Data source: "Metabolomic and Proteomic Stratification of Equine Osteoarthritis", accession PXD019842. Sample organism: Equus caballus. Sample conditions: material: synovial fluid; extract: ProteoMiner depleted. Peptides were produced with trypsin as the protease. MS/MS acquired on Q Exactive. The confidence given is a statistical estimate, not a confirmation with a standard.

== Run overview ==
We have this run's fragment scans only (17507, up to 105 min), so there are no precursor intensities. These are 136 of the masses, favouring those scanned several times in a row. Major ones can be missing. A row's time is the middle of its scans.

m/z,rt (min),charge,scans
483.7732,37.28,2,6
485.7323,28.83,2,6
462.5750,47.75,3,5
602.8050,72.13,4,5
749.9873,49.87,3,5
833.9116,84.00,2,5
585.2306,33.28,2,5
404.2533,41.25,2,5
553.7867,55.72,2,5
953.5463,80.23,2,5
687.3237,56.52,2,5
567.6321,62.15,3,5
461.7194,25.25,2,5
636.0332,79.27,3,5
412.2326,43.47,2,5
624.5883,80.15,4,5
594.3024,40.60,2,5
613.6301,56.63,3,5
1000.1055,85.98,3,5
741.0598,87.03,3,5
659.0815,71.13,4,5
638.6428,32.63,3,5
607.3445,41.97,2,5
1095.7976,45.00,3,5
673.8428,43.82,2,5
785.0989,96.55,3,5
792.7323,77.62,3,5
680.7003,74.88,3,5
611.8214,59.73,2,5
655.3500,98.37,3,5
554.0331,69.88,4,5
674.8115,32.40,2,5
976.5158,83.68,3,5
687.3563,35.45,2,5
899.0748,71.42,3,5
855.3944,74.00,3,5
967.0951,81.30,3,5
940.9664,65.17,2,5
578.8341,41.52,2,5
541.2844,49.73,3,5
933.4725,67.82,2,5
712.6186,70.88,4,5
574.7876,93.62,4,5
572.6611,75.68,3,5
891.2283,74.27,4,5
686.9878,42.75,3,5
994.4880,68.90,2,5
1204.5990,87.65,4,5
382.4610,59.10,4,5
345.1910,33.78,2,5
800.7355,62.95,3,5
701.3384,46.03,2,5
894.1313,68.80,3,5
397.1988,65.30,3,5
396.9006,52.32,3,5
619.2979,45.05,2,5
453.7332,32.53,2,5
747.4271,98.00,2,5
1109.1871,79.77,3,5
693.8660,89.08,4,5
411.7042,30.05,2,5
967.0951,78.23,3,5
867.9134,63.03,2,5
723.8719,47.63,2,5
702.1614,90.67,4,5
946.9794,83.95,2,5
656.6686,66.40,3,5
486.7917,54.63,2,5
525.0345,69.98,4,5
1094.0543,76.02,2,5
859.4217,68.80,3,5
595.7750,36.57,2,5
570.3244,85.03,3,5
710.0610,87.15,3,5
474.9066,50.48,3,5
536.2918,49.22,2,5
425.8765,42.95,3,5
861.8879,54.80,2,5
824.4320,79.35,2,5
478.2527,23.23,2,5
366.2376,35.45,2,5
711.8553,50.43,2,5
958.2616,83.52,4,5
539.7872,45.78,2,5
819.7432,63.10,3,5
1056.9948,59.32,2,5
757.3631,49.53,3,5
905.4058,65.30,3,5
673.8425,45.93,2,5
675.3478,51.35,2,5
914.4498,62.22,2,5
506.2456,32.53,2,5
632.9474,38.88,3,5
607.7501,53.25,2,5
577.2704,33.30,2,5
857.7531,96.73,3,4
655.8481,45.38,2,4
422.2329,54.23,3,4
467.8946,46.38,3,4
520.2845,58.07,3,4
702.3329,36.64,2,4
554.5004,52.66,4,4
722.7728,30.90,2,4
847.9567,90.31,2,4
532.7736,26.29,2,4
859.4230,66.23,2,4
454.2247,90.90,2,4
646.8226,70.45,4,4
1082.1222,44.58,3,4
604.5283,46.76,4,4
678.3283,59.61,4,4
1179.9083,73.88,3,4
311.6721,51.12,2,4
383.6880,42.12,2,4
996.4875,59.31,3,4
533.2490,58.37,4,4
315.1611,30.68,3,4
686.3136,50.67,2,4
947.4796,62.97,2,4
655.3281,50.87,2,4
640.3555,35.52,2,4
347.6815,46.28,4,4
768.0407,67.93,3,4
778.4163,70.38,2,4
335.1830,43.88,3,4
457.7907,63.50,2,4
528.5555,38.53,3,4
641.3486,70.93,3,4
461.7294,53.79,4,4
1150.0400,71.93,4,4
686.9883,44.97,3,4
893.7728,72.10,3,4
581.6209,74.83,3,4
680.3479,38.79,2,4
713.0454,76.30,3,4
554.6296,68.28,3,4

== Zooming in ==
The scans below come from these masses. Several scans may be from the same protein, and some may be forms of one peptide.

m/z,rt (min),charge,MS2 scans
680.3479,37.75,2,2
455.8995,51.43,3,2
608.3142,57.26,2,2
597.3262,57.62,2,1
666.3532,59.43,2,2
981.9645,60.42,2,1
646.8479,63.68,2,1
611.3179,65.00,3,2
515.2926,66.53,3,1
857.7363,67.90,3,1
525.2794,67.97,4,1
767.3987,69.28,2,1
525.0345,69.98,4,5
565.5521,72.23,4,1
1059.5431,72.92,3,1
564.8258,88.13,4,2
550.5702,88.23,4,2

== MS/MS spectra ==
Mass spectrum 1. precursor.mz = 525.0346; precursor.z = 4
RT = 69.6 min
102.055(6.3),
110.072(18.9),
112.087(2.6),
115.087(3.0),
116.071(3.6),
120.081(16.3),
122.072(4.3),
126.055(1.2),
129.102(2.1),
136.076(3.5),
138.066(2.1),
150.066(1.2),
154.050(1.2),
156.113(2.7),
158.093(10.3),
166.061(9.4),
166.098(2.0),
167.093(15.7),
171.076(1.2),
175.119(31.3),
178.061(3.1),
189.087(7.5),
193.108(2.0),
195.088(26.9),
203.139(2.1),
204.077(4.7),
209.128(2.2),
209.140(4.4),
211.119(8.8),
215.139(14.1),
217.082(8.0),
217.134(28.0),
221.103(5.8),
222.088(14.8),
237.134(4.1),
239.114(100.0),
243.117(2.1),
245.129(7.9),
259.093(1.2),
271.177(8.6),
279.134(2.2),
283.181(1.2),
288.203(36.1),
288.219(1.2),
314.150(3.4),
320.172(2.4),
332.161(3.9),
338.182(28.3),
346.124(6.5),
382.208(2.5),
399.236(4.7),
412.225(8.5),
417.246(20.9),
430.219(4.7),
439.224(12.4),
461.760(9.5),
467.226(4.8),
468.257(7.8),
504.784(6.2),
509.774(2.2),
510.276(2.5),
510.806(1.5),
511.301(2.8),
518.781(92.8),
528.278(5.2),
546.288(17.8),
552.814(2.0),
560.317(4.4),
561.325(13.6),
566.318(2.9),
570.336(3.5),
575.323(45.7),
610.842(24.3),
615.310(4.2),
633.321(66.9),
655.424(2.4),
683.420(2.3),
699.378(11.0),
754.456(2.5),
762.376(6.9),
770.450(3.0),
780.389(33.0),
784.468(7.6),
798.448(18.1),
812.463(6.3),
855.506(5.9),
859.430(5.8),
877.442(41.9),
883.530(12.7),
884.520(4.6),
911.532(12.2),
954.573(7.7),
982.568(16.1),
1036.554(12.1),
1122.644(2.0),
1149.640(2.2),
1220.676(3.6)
Sequences that fit:
#1 THVESLRVNLAPFSEELR - high
Fragment annotation: 102.055 is E immonium | 110.072 is H immonium | 112.087 is R-NH3 immonium | 120.081 is F immonium | 158.093 is y1-NH3 | 175.119 is y1 | 189.087 is int. ES-CO | 209.128 is y3++ | 209.140 is int. HV-CO | 211.119 is a2 | 217.082 is int. ES | 217.134 is int. PF-CO | 221.103 is b2-H2O | 237.134 is int. HV | 239.114 is b2 | 245.129 is int. PF | 259.093 is int. EE | 271.177 is y2-NH3 | 288.203 is y2 | 314.150 is int. PFS-H2O | 320.172 is b3-H2O | 332.161 is int. PFS | 338.182 is b3 | 346.124 is int. SEE | 399.236 is y3-H2O | 412.225 is b7++ | 417.246 is y3 | 430.219 is y7-H2O++ | 439.224 is y7++ | 461.760 is b8++ | 467.226 is b4 | 509.774 is b9-H2O++ | 510.276 is b9-H2O++ isotope | 518.781 is b9++ | 528.278 is y4-H2O | 546.288 is y4 | 566.318 is b10-H2O++ | 575.323 is b10++ | 610.842 is b11++ | 615.310 is y5-H2O | 633.321 is y5 | 762.376 is y6-H2O | 780.389 is y6 | 859.430 is y7-H2O | 877.442 is y7 | 1036.554 is b9 | 1149.640 is b10 | 1220.676 is b11

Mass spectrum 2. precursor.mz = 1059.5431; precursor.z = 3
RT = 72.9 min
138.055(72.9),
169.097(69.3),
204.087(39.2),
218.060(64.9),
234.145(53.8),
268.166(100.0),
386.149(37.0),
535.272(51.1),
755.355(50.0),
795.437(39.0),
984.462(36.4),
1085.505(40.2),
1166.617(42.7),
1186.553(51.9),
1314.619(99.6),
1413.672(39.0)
Sequences that fit:
#1 GC(cam)PAVLPIDHVYGTLGIVGATTTQGYSDVSK - fairly high
Fragment annotation: 169.097 is int. PA | 218.060 is b2 | 234.145 is y2 | 268.166 is int. PAV | 386.149 is b4 | 535.272 is y5 | 755.355 is y7 | 984.462 is y9 | 1085.505 is y10 | 1186.553 is y11 | 1314.619 is y13 | 1413.672 is y14

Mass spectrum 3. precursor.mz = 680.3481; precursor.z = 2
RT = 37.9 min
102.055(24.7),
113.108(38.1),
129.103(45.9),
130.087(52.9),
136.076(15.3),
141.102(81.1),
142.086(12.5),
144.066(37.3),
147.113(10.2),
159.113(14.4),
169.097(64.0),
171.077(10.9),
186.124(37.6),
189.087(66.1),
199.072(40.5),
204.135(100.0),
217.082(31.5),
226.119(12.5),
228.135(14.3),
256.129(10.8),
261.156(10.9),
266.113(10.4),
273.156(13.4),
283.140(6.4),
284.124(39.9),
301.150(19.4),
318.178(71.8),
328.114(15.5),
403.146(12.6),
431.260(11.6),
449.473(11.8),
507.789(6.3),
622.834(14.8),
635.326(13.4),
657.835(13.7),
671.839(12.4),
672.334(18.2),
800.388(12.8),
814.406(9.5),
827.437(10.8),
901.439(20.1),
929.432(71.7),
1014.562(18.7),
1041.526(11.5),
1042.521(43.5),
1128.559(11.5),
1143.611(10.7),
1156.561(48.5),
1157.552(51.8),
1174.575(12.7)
Sequences that fit: no confident match

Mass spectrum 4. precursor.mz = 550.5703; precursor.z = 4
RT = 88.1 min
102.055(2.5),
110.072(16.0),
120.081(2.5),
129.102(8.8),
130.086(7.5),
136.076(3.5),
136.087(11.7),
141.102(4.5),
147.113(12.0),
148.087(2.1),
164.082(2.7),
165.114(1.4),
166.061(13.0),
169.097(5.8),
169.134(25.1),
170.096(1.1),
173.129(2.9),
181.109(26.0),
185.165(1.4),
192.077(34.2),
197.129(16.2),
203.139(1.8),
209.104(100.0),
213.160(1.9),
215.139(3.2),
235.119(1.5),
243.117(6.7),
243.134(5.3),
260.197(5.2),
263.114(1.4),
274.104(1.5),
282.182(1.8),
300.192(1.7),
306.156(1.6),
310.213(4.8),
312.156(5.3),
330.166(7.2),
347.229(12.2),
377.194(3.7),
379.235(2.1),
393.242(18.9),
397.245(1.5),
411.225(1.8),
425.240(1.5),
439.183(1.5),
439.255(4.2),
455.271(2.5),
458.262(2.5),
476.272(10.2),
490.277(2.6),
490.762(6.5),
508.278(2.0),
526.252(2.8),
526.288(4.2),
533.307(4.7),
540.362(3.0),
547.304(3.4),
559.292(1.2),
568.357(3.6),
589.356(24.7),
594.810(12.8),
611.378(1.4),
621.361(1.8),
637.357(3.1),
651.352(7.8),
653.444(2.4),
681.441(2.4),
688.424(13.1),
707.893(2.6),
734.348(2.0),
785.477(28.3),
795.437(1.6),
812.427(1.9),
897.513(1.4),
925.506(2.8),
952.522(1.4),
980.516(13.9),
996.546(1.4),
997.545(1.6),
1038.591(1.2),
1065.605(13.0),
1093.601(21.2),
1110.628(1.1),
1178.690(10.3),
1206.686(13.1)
Sequences that fit:
#1 AHPALEDLRQGLLPVLESLK - high
Fragment annotation: 102.055 is E immonium | 110.072 is H immonium | 129.102 is y1-H2O | 130.086 is y1-NH3 | 141.102 is int. PA-CO | 147.113 is y1 | 165.114 is y3-H2O++ | 169.097 is int. PA | 169.134 is int. PV-CO | 181.109 is a2 | 185.165 is int. VL-CO | 197.129 is int. PV | 209.104 is b2 | 213.160 is int. VL | 215.139 is int. LE-CO | 235.119 is int. HP | 243.134 is int. LE | 260.197 is y2 | 282.182 is int. PAL | 306.156 is b3 | 310.213 is int. LPV | 312.156 is int. LES-H2O | 330.166 is int. LES | 347.229 is y3 | 377.194 is b4 | 393.242 is y7++ | 411.225 is int. PALE | 439.255 is int. PVLE | 455.271 is int. LRQG | 458.262 is y4-H2O | 476.272 is y4 | 490.277 is b5 | 526.252 is int. PALED | 526.288 is int. PVLES | 589.356 is y5 | 594.810 is b11++ | 651.352 is b12++ | 688.424 is y6 | 707.893 is b13++ | 734.348 is b7 | 785.477 is y7

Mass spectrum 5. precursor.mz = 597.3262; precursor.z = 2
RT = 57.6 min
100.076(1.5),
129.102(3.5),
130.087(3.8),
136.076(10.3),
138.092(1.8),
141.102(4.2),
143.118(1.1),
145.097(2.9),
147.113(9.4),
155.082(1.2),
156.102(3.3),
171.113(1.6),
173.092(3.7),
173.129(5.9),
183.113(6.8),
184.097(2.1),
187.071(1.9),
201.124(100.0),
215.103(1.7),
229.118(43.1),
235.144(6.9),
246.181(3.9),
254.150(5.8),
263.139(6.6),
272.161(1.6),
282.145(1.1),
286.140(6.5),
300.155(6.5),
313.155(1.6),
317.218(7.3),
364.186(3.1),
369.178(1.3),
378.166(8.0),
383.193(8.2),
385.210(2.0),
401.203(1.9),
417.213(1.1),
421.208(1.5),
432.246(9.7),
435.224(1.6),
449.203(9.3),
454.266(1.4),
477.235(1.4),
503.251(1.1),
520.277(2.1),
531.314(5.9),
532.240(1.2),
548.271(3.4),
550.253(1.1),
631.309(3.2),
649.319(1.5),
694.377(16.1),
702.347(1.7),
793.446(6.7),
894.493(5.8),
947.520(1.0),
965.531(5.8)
Sequences that fit:
#1 DLATVYVDAVK - high
Fragment annotation: 129.102 is y1-H2O | 130.087 is y1-NH3 | 136.076 is Y immonium | 143.118 is int. AV-CO | 145.097 is int. AT-CO | 147.113 is y1 | 155.082 is int. AT-H2O | 171.113 is int. AV | 173.092 is int. AT | 187.071 is int. DA | 201.124 is a2 | 215.103 is int. VD | 229.118 is b2 | 235.144 is int. VY-CO | 246.181 is y2 | 263.139 is int. VY | 272.161 is a3 | 282.145 is b3-H2O | 286.140 is int. VDA | 300.155 is b3 | 317.218 is y3 | 364.186 is int. TVY | 378.166 is int. YVD | 383.193 is b4-H2O | 385.210 is int. VDAV | 401.203 is b4 | 432.246 is y4 | 435.224 is int. ATVY | 449.203 is int. YVDA | 477.235 is int. VYVD | 531.314 is y5 | 694.377 is y6 | 793.446 is y7 | 894.493 is y8 | 947.520 is y9-H2O | 965.531 is y9

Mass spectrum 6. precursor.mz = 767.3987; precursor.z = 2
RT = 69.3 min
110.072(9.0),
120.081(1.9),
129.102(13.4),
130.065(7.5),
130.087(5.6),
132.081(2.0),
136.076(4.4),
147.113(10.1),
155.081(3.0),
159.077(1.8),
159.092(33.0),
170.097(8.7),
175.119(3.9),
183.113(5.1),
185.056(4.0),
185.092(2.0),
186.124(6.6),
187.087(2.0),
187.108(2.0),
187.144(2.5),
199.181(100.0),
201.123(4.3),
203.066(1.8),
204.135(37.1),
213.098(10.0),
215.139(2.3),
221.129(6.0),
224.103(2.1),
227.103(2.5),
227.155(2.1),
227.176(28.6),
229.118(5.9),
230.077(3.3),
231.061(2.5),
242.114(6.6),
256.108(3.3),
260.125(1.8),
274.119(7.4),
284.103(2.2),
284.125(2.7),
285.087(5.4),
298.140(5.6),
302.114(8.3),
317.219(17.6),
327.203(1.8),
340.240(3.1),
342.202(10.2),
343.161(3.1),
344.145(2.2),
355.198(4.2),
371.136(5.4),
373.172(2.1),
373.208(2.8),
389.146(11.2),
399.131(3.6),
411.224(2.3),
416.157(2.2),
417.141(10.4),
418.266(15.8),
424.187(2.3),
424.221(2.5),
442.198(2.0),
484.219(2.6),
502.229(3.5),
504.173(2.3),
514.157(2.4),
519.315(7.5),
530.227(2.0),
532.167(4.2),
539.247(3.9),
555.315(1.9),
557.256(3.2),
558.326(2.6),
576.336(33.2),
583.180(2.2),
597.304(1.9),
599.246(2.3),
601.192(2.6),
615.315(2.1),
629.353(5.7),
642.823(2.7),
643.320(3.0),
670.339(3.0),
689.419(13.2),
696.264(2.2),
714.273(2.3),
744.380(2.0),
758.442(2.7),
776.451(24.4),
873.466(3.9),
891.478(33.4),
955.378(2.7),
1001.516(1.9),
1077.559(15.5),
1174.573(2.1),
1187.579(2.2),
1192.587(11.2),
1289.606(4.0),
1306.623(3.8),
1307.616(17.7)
Sequences that fit:
#1 LLDN(deam)WDSLGTTLGK - high
Fragment annotation: 129.102 is y1-H2O | 130.087 is y1-NH3 | 147.113 is y1 | 159.077 is int. GT | 159.092 is W immonium | 183.113 is int. SL-H2O | 185.056 is int. DS-H2O | 186.124 is y2-H2O | 187.108 is y2-NH3 | 187.144 is int. TL-CO | 199.181 is a2 | 201.123 is int. SL | 203.066 is int. DS | 204.135 is y2 | 215.139 is int. TL | 227.176 is b2 | 229.118 is int. LD | 231.061 is int. DN(deam) | 242.114 is int. GTT-H2O | 260.125 is int. GTT | 274.119 is int. N(deam)W-CO | 302.114 is int. N(deam)W | 317.219 is y3 | 342.202 is b3 | 344.145 is int. LDN(deam) | 371.136 is int. WDS-H2O | 373.172 is int. DSLG | 373.208 is int. LGTT | 389.146 is int. WDS | 417.141 is int. DN(deam)W | 418.266 is y4 | 502.229 is int. WDSL | 504.173 is int. N(deam)WDS | 519.315 is y5 | 530.227 is int. LDN(deam)W | 532.167 is int. DN(deam)WD | 558.326 is y6-H2O | 576.336 is y6 | 689.419 is y7 | 758.442 is y8-H2O | 776.451 is y8 | 873.466 is y9-H2O | 891.478 is y9 | 1077.559 is y10 | 1174.573 is y11-H2O | 1192.587 is y11 | 1289.606 is y12-H2O | 1307.616 is y12

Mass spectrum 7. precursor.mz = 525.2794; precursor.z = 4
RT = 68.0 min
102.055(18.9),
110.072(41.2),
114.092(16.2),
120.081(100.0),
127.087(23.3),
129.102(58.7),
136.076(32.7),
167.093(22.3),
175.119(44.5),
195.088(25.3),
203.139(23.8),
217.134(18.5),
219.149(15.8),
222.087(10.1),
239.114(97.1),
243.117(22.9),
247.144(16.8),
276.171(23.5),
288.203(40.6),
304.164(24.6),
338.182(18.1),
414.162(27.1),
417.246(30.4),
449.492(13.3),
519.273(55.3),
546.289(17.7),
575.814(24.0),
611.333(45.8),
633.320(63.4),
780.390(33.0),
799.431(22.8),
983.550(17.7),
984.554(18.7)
Relative to scan 1, the neutral mass is about 0.98 Da heavier. Recurring here: scan 1's b2, b3, y1, y2, y3, y4, y5 and y6. Moved by the same mass, divided by the ion's charge: that scan's b9++ to 519.273, b10++ to 575.814, b11++ to 611.333.
Sequences that fit:
#1 THVESLRVN(deam)LAPFSEELR - fairly high
Fragment annotation: 102.055 is E immonium | 110.072 is H immonium | 120.081 is F immonium | 175.119 is y1 | 239.114 is b2 | 288.203 is y2 | 338.182 is b3 | 417.246 is y3 | 519.273 is b9++ | 546.289 is y4 | 575.814 is b10++ | 611.333 is b11++ | 633.320 is y5 | 780.390 is y6

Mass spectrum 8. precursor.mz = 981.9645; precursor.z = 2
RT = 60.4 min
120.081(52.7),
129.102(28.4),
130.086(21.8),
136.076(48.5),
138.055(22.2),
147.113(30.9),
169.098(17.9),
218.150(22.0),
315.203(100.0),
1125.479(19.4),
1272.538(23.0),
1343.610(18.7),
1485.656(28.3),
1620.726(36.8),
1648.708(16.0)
Sequences that fit:
#1 C(cam)PFPSRPEN(-nh3)GFVNYPAK - very low
Fragment annotation: 120.081 is F immonium | 129.102 is y1-H2O | 130.086 is y1-NH3 | 136.076 is Y immonium | 147.113 is y1 | 169.098 is int. PA | 218.150 is y2 | 315.203 is y3 | 1125.479 is b10 | 1272.538 is b11 | 1485.656 is b13 | 1620.726 is a14 | 1648.708 is b14

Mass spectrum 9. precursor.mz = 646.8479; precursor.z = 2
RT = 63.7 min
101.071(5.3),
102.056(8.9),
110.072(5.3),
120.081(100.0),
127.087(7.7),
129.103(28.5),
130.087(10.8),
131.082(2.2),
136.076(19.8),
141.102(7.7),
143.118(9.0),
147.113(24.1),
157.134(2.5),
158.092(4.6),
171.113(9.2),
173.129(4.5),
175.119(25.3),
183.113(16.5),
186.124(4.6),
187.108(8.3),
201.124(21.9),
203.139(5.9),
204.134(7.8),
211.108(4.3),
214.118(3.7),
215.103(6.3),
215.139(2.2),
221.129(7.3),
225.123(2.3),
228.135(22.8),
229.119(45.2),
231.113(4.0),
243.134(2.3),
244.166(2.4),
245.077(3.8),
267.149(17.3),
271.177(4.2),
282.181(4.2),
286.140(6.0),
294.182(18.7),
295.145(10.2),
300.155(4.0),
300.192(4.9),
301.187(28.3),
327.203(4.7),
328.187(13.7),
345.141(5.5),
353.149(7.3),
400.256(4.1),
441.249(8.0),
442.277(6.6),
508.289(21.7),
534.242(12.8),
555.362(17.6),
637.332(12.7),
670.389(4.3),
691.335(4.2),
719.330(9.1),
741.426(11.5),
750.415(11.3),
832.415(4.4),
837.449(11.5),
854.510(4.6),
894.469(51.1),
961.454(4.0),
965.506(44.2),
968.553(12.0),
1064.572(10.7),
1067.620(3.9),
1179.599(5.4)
Sequences that fit:
#1 LDVAGSLEGYLR - high
Fragment annotation: 102.056 is E immonium | 136.076 is Y immonium | 158.092 is y1-NH3 | 175.119 is y1 | 201.124 is a2 | 211.108 is b2-H2O | 228.135 is int. VAG | 229.119 is b2 | 271.177 is y2-NH3 | 286.140 is int. DVA | 300.155 is int. LEG | 300.192 is a3 | 328.187 is b3 | 508.289 is y4 | 637.332 is y5 | 750.415 is y6 | 837.449 is y7 | 894.469 is y8 | 965.506 is y9 | 1064.572 is y10 | 1179.599 is y11

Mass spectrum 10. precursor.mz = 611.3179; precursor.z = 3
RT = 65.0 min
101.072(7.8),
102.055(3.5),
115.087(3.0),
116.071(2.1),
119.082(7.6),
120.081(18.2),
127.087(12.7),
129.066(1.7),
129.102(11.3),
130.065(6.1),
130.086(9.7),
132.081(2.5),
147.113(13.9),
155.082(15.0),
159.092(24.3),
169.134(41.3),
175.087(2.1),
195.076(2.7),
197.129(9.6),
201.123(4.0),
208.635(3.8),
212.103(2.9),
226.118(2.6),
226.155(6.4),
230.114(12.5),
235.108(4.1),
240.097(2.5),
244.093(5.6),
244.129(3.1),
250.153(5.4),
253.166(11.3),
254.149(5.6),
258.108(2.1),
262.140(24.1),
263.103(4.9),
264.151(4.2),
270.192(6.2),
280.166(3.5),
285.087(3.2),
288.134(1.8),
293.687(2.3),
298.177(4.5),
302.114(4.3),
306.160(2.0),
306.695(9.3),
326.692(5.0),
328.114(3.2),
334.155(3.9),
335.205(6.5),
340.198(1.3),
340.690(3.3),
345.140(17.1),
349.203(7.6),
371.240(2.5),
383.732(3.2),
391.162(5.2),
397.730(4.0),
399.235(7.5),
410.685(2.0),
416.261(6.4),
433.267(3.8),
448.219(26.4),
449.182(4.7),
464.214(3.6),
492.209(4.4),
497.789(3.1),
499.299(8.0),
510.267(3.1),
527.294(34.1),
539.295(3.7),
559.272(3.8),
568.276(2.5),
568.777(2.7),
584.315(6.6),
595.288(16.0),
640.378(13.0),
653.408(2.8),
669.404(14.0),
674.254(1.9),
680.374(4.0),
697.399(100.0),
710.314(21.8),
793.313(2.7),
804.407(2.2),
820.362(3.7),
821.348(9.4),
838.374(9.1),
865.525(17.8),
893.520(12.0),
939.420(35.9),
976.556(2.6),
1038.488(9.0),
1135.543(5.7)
Sequences that fit:
#1 LREQLGPVTQDFWDK - high
Fragment annotation: 101.072 is Q immonium | 102.055 is E immonium | 120.081 is F immonium | 127.087 is b2-NH3++ | 129.102 is y1-H2O | 130.086 is y1-NH3 | 147.113 is y1 | 155.082 is int. GP | 159.092 is W immonium | 169.134 is int. PV-CO | 197.129 is int. PV | 201.123 is int. VT | 212.103 is int. TQ-H2O | 230.114 is int. TQ | 235.108 is int. DF-CO | 240.097 is int. EQ-H2O | 244.093 is int. QD | 244.129 is y2-H2O | 253.166 is b2-NH3 | 254.149 is int. GPV | 258.108 is int. EQ | 262.140 is y2 | 263.103 is int. DF | 264.151 is b4++ | 270.192 is b2 | 280.166 is int. PVT-H2O | 298.177 is int. PVT | 302.114 is int. WD | 306.160 is int. FW-CO | 334.155 is int. FW | 340.198 is b6-H2O++ | 340.690 is b6-NH3++ | 345.140 is int. TQD | 349.203 is b6++ | 371.240 is a3 | 391.162 is int. QDF | 397.730 is b7++ | 399.235 is b3 | 410.685 is y6-H2O++ | 448.219 is y3 | 449.182 is int. DFW | 492.209 is int. TQDF | 497.789 is b9++ | 499.299 is a4 | 510.267 is b4-NH3 | 527.294 is b4 | 559.272 is y9-H2O++ | 568.276 is y9++ | 568.777 is y9++ isotope | 595.288 is y4 | 640.378 is b5 | 669.404 is a6 | 680.374 is b6-NH3 | 697.399 is b6 | 710.314 is y5 | 820.362 is y6-H2O | 821.348 is y6-NH3 | 838.374 is y6 | 865.525 is a8 | 893.520 is b8 | 939.420 is y7 | 976.556 is b9-H2O | 1038.488 is y8 | 1135.543 is y9

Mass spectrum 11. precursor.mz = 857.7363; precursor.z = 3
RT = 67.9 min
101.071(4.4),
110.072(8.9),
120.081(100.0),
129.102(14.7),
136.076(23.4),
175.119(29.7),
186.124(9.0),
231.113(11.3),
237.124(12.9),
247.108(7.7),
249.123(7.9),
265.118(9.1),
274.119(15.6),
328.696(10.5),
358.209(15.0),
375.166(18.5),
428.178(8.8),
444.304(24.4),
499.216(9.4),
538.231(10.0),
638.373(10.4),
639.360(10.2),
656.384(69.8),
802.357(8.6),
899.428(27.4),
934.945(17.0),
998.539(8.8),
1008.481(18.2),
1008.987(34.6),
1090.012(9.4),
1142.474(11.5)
Sequences that fit:
#1 GSFTYFAPSNEAWDNLDPDIRR - fairly high
Fragment annotation: 120.081 is F immonium | 136.076 is Y immonium | 175.119 is y1 | 231.113 is int. FT-H2O | 237.124 is int. TY-CO | 247.108 is int. TY-H2O | 249.123 is int. FT | 265.118 is int. TY | 274.119 is b3-H2O | 328.696 is y5++ | 375.166 is b4-H2O | 428.178 is int. PSNE | 444.304 is y3 | 499.216 is int. SFTY | 538.231 is b5-H2O | 638.373 is y5-H2O | 639.360 is y5-NH3 | 656.384 is y5 | 899.428 is y15++ | 934.945 is y16++ | 998.539 is y8 | 1008.481 is y17++ | 1008.987 is y17++ isotope | 1090.012 is y18++

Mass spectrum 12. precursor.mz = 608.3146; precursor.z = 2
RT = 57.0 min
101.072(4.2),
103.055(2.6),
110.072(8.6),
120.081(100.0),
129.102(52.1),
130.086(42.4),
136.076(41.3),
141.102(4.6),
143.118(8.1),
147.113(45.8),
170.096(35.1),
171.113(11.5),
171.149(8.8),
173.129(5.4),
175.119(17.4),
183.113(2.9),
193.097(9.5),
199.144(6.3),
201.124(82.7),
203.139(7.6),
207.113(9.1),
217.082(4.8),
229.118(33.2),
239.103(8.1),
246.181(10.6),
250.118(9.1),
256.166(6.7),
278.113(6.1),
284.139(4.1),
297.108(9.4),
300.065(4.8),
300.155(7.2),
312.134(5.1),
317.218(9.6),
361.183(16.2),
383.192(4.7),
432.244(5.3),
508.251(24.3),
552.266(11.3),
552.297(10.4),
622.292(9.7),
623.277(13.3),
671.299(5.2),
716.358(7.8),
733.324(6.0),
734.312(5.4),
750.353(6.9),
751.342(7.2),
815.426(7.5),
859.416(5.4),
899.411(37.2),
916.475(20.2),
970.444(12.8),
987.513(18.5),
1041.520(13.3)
Compared with scan 5, this peptide measures about 21.98 Da heavier. Shared peaks include scan 5's b2, b3, y1, y2 and y3. Moved by the same mass: that scan's y6 to 716.358, y7 to 815.426, y8 to 916.475, y9 to 987.513.
Sequences that fit:
#1 DLATVYVDAVK with a sodium ion in place of a proton (+21.982 Da); the site is not settled - fairly high
Fragment annotation: 129.102 is y1-H2O | 130.086 is y1-NH3 | 136.076 is Y immonium | 143.118 is int. AV-CO | 147.113 is y1 | 171.113 is int. AV | 201.124 is a2 | 229.118 is b2 | 246.181 is y2 | 300.155 is b3 | 317.218 is y3 | 383.192 is b4-H2O | 716.358 is y6 | 815.426 is y7 | 899.411 is b8 | 916.475 is y8 | 970.444 is b9 | 987.513 is y9

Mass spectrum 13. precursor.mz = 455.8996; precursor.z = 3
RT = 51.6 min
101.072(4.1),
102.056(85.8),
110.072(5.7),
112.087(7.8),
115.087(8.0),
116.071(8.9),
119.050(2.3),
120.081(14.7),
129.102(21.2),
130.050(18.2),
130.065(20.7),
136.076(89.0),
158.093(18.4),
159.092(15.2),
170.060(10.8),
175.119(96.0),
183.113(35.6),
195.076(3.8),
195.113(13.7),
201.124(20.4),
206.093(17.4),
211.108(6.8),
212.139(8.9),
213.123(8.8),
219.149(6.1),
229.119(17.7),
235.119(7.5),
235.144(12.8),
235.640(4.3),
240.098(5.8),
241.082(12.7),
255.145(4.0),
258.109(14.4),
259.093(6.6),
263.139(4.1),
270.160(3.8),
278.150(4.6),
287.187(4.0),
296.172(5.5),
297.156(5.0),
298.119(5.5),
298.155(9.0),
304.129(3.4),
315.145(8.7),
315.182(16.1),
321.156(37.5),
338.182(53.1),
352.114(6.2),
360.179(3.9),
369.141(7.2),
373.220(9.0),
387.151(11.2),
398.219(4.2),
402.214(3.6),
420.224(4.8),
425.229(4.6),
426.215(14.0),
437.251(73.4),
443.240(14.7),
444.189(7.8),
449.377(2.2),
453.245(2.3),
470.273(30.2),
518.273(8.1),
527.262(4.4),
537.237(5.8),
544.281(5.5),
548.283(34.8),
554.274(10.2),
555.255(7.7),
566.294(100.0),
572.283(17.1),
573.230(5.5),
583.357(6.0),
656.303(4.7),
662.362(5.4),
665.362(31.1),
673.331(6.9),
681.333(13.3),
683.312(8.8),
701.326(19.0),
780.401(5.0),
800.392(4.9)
Sequences that fit:
#1 KWQEEVEVYR - high
Fragment annotation: 101.072 is Q immonium | 102.056 is E immonium | 112.087 is R-NH3 immonium | 136.076 is Y immonium | 158.093 is b2++ | 159.092 is W immonium | 175.119 is y1 | 201.124 is int. EV-CO | 211.108 is int. EV-H2O | 229.119 is int. EV | 235.144 is int. VY-CO | 240.098 is int. QE-H2O | 241.082 is int. EE-H2O | 258.109 is int. QE | 259.093 is int. EE | 263.139 is int. VY | 287.187 is a2 | 298.155 is b2-NH3 | 315.145 is int. WQ | 315.182 is b2 | 321.156 is y2-NH3 | 338.182 is y2 | 369.141 is int. QEE-H2O | 387.151 is int. QEE | 420.224 is y3-NH3 | 425.229 is b3-H2O | 426.215 is b3-NH3 | 437.251 is y3 | 443.240 is b3 | 444.189 is int. WQE | 548.283 is y4-H2O | 554.274 is b4-H2O | 555.255 is b4-NH3 | 566.294 is y4 | 572.283 is b4 | 573.230 is int. WQEE | 665.362 is y5 | 673.331 is a5 | 683.312 is b5-H2O | 701.326 is b5 | 800.392 is b6

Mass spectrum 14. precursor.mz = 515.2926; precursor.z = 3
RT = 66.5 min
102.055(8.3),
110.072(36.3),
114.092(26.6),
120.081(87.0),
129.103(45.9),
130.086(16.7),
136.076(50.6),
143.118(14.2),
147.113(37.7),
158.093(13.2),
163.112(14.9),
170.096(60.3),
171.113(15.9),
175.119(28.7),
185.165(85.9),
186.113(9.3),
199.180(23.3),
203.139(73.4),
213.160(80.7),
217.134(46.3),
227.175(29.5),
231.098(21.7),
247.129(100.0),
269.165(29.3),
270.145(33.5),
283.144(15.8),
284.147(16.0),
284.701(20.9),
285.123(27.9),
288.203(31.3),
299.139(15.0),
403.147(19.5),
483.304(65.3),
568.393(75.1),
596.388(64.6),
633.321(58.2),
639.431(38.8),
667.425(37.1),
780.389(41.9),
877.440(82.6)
Against scan 1, this peptide measures about 553.25 Da lighter. The peaks in common include that scan's y1, y2, y5, y6 and y7. Moved by the same mass: scan 1's b9 to 483.304 (b4 here), b10 to 596.388 (b5 here), b11 to 667.425 (b6 here).
Sequences that fit:
#1 LRVNLAPFSEELR - high
Fragment annotation: 102.055 is E immonium | 120.081 is F immonium | 158.093 is y1-NH3 | 175.119 is y1 | 288.203 is y2 | 483.304 is b4 | 568.393 is a5 | 596.388 is b5 | 633.321 is y5 | 639.431 is a6 | 667.425 is b6 | 780.389 is y6 | 877.440 is y7

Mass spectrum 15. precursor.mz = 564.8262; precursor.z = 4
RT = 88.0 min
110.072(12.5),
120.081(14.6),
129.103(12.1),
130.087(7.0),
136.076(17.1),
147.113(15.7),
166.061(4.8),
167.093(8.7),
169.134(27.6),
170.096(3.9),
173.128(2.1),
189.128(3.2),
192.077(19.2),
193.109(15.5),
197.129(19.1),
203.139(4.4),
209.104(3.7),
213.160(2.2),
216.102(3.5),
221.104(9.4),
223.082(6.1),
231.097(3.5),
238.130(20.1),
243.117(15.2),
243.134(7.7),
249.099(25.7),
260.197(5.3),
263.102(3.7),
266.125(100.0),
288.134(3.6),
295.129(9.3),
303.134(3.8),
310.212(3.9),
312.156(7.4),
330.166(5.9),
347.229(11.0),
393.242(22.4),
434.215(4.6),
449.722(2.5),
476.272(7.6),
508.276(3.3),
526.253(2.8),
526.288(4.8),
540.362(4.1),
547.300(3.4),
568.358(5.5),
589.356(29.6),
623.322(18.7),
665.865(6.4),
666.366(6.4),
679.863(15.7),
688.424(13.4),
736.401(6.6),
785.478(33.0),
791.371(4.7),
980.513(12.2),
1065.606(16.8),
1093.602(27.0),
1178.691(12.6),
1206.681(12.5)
Sequences that fit:
#1 (cam)-AHPALEDLRQGLLPVLESLK - very low
#2 AH(cam)PALEDLRQGLLPVLESLK - very low
The fragments leave the site open.
Fragment annotation under the best match: 110.072 is H immonium | 129.103 is y1-H2O | 130.087 is y1-NH3 | 147.113 is y1 | 169.134 is int. PV-CO | 197.129 is int. PV | 213.160 is int. VL | 238.130 is a2 | 243.134 is int. LE | 260.197 is y2 | 266.125 is b2 | 310.212 is int. LPV | 312.156 is int. LES-H2O | 330.166 is int. LES | 347.229 is y3 | 393.242 is y7++ | 434.215 is b4 | 476.272 is y4 | 526.253 is int. PALED | 526.288 is int. PVLES | 547.300 is b5 | 589.356 is y5 | 623.322 is b11++ | 666.366 is b18+++ | 679.863 is b12++ | 688.424 is y6 | 736.401 is b13++ | 785.478 is y7 | 791.371 is b7

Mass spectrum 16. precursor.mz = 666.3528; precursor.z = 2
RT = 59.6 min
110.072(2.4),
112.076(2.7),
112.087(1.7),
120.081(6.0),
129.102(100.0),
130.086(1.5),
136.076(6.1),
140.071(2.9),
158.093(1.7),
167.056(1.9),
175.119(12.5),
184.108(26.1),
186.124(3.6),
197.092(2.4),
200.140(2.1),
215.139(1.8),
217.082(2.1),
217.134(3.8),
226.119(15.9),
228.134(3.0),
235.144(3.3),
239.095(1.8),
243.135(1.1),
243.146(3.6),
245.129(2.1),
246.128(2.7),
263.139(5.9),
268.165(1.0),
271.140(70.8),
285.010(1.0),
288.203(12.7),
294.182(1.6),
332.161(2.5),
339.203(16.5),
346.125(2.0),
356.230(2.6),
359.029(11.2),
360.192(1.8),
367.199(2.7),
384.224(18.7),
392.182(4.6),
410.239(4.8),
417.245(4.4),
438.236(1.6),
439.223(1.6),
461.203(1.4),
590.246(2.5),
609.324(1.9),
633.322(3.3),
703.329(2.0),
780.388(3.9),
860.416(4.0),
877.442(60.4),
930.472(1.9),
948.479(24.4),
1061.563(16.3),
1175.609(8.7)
Against scan 14, this peptide measures about 212.16 Da lighter. Recurring here: scan 14's y1, y2, y5, y6 and y7. Shifted by that mass: scan 14's b4 to 271.140 (b2 here), b5 to 384.224 (b3 here).
Sequences that fit:
#1 (cam)-VNLAPFSEELR - medium
Fragment annotation: 112.087 is R-NH3 immonium | 120.081 is F immonium | 129.102 is a1 | 158.093 is y1-NH3 | 175.119 is y1 | 200.140 is int. NL-CO | 215.139 is int. EL-CO | 217.082 is int. SE | 217.134 is int. PF-CO | 228.134 is int. NL | 243.135 is int. EL | 243.146 is a2 | 245.129 is int. PF | 271.140 is b2 | 288.203 is y2 | 332.161 is int. PFS | 346.125 is int. SEE | 356.230 is a3 | 367.199 is b3-NH3 | 384.224 is b3 | 417.245 is y3 | 438.236 is b4-NH3 | 439.223 is y7++ | 461.203 is int. PFSE | 590.246 is int. PFSEE | 633.322 is y5 | 703.329 is int. PFSEEL | 780.388 is y6 | 860.416 is y7-NH3 | 877.442 is y7 | 930.472 is y8-H2O | 948.479 is y8 | 1061.563 is y9 | 1175.609 is y10

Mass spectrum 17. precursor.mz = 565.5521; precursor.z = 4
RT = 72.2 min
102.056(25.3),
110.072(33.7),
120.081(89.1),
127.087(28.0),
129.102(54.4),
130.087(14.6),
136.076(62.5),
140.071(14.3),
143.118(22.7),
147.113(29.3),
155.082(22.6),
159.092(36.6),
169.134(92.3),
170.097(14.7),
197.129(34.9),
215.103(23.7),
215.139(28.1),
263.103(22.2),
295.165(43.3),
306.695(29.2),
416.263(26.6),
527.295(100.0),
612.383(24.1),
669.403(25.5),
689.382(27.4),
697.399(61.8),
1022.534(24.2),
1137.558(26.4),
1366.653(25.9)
Sequences that fit:
#1 LREQLGPVTQDFWDKLE(cam)K - very low
#2 LREQLGPVTQDFWD(cam)KLEK - very low
The fragments leave the site open.
Fragment annotation under the best match: 102.056 is E immonium | 120.081 is F immonium | 127.087 is b2-NH3++ | 129.102 is y1-H2O | 130.087 is y1-NH3 | 147.113 is y1 | 155.082 is int. GP | 159.092 is W immonium | 169.134 is int. PV-CO | 197.129 is int. PV | 263.103 is int. DF | 527.295 is b4 | 669.403 is a6 | 689.382 is y5 | 697.399 is b6 | 1022.534 is y7 | 1137.558 is y8 | 1366.653 is y10

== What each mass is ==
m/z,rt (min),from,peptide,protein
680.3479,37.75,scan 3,not assigned,-
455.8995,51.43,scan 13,KWQEEVEVYR,APOA1
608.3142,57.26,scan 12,DLATVYVDAVK with a sodium ion in place of a proton (+21.982 Da); the site is not settled,APOA1
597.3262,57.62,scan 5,DLATVYVDAVK,APOA1
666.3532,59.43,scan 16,(cam)-VNLAPFSEELR (uncertain),"APOA1, if the peptide is right"
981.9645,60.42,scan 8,C(cam)PFPSRPEN(-nh3)GFVNYPAK (only a guess),"APOH, if the peptide is right"
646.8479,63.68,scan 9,LDVAGSLEGYLR,APOB
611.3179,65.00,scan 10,LREQLGPVTQDFWDK,APOA1
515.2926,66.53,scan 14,LRVNLAPFSEELR,APOA1
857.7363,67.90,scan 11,GSFTYFAPSNEAWDNLDPDIRR,POSTN
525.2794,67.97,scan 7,THVESLRVN(deam)LAPFSEELR,APOA1
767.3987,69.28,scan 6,LLDN(deam)WDSLGTTLGK,APOA1
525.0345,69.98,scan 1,THVESLRVNLAPFSEELR,APOA1
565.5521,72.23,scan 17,LREQLGPVTQDFWDKLE(cam)K (only a guess),"APOA1, if the peptide is right"
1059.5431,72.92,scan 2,GC(cam)PAVLPIDHVYGTLGIVGATTTQGYSDVSK,POSTN
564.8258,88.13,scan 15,(cam)-AHPALEDLRQGLLPVLESLK (only a guess),"APOA1, if the peptide is right"
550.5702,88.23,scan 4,AHPALEDLRQGLLPVLESLK,APOA1

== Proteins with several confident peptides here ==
- Scans 1, 4, 5, 6, 7, 10, 12, 13 and 14: 7 peptides of Apolipoprotein A-I (APOA1, A0A9L0RR06). These scans cover residues 36-46, 69-97, 130-139, 162-179 and 215-234 of its 251 residues. Scans 15, 16 and 17 may belong here too.
- Scans 2 and 11: 2 peptides of Periostin (POSTN, F6Y0G5). These scans cover residues 91-121 and 130-151 of its 836 residues.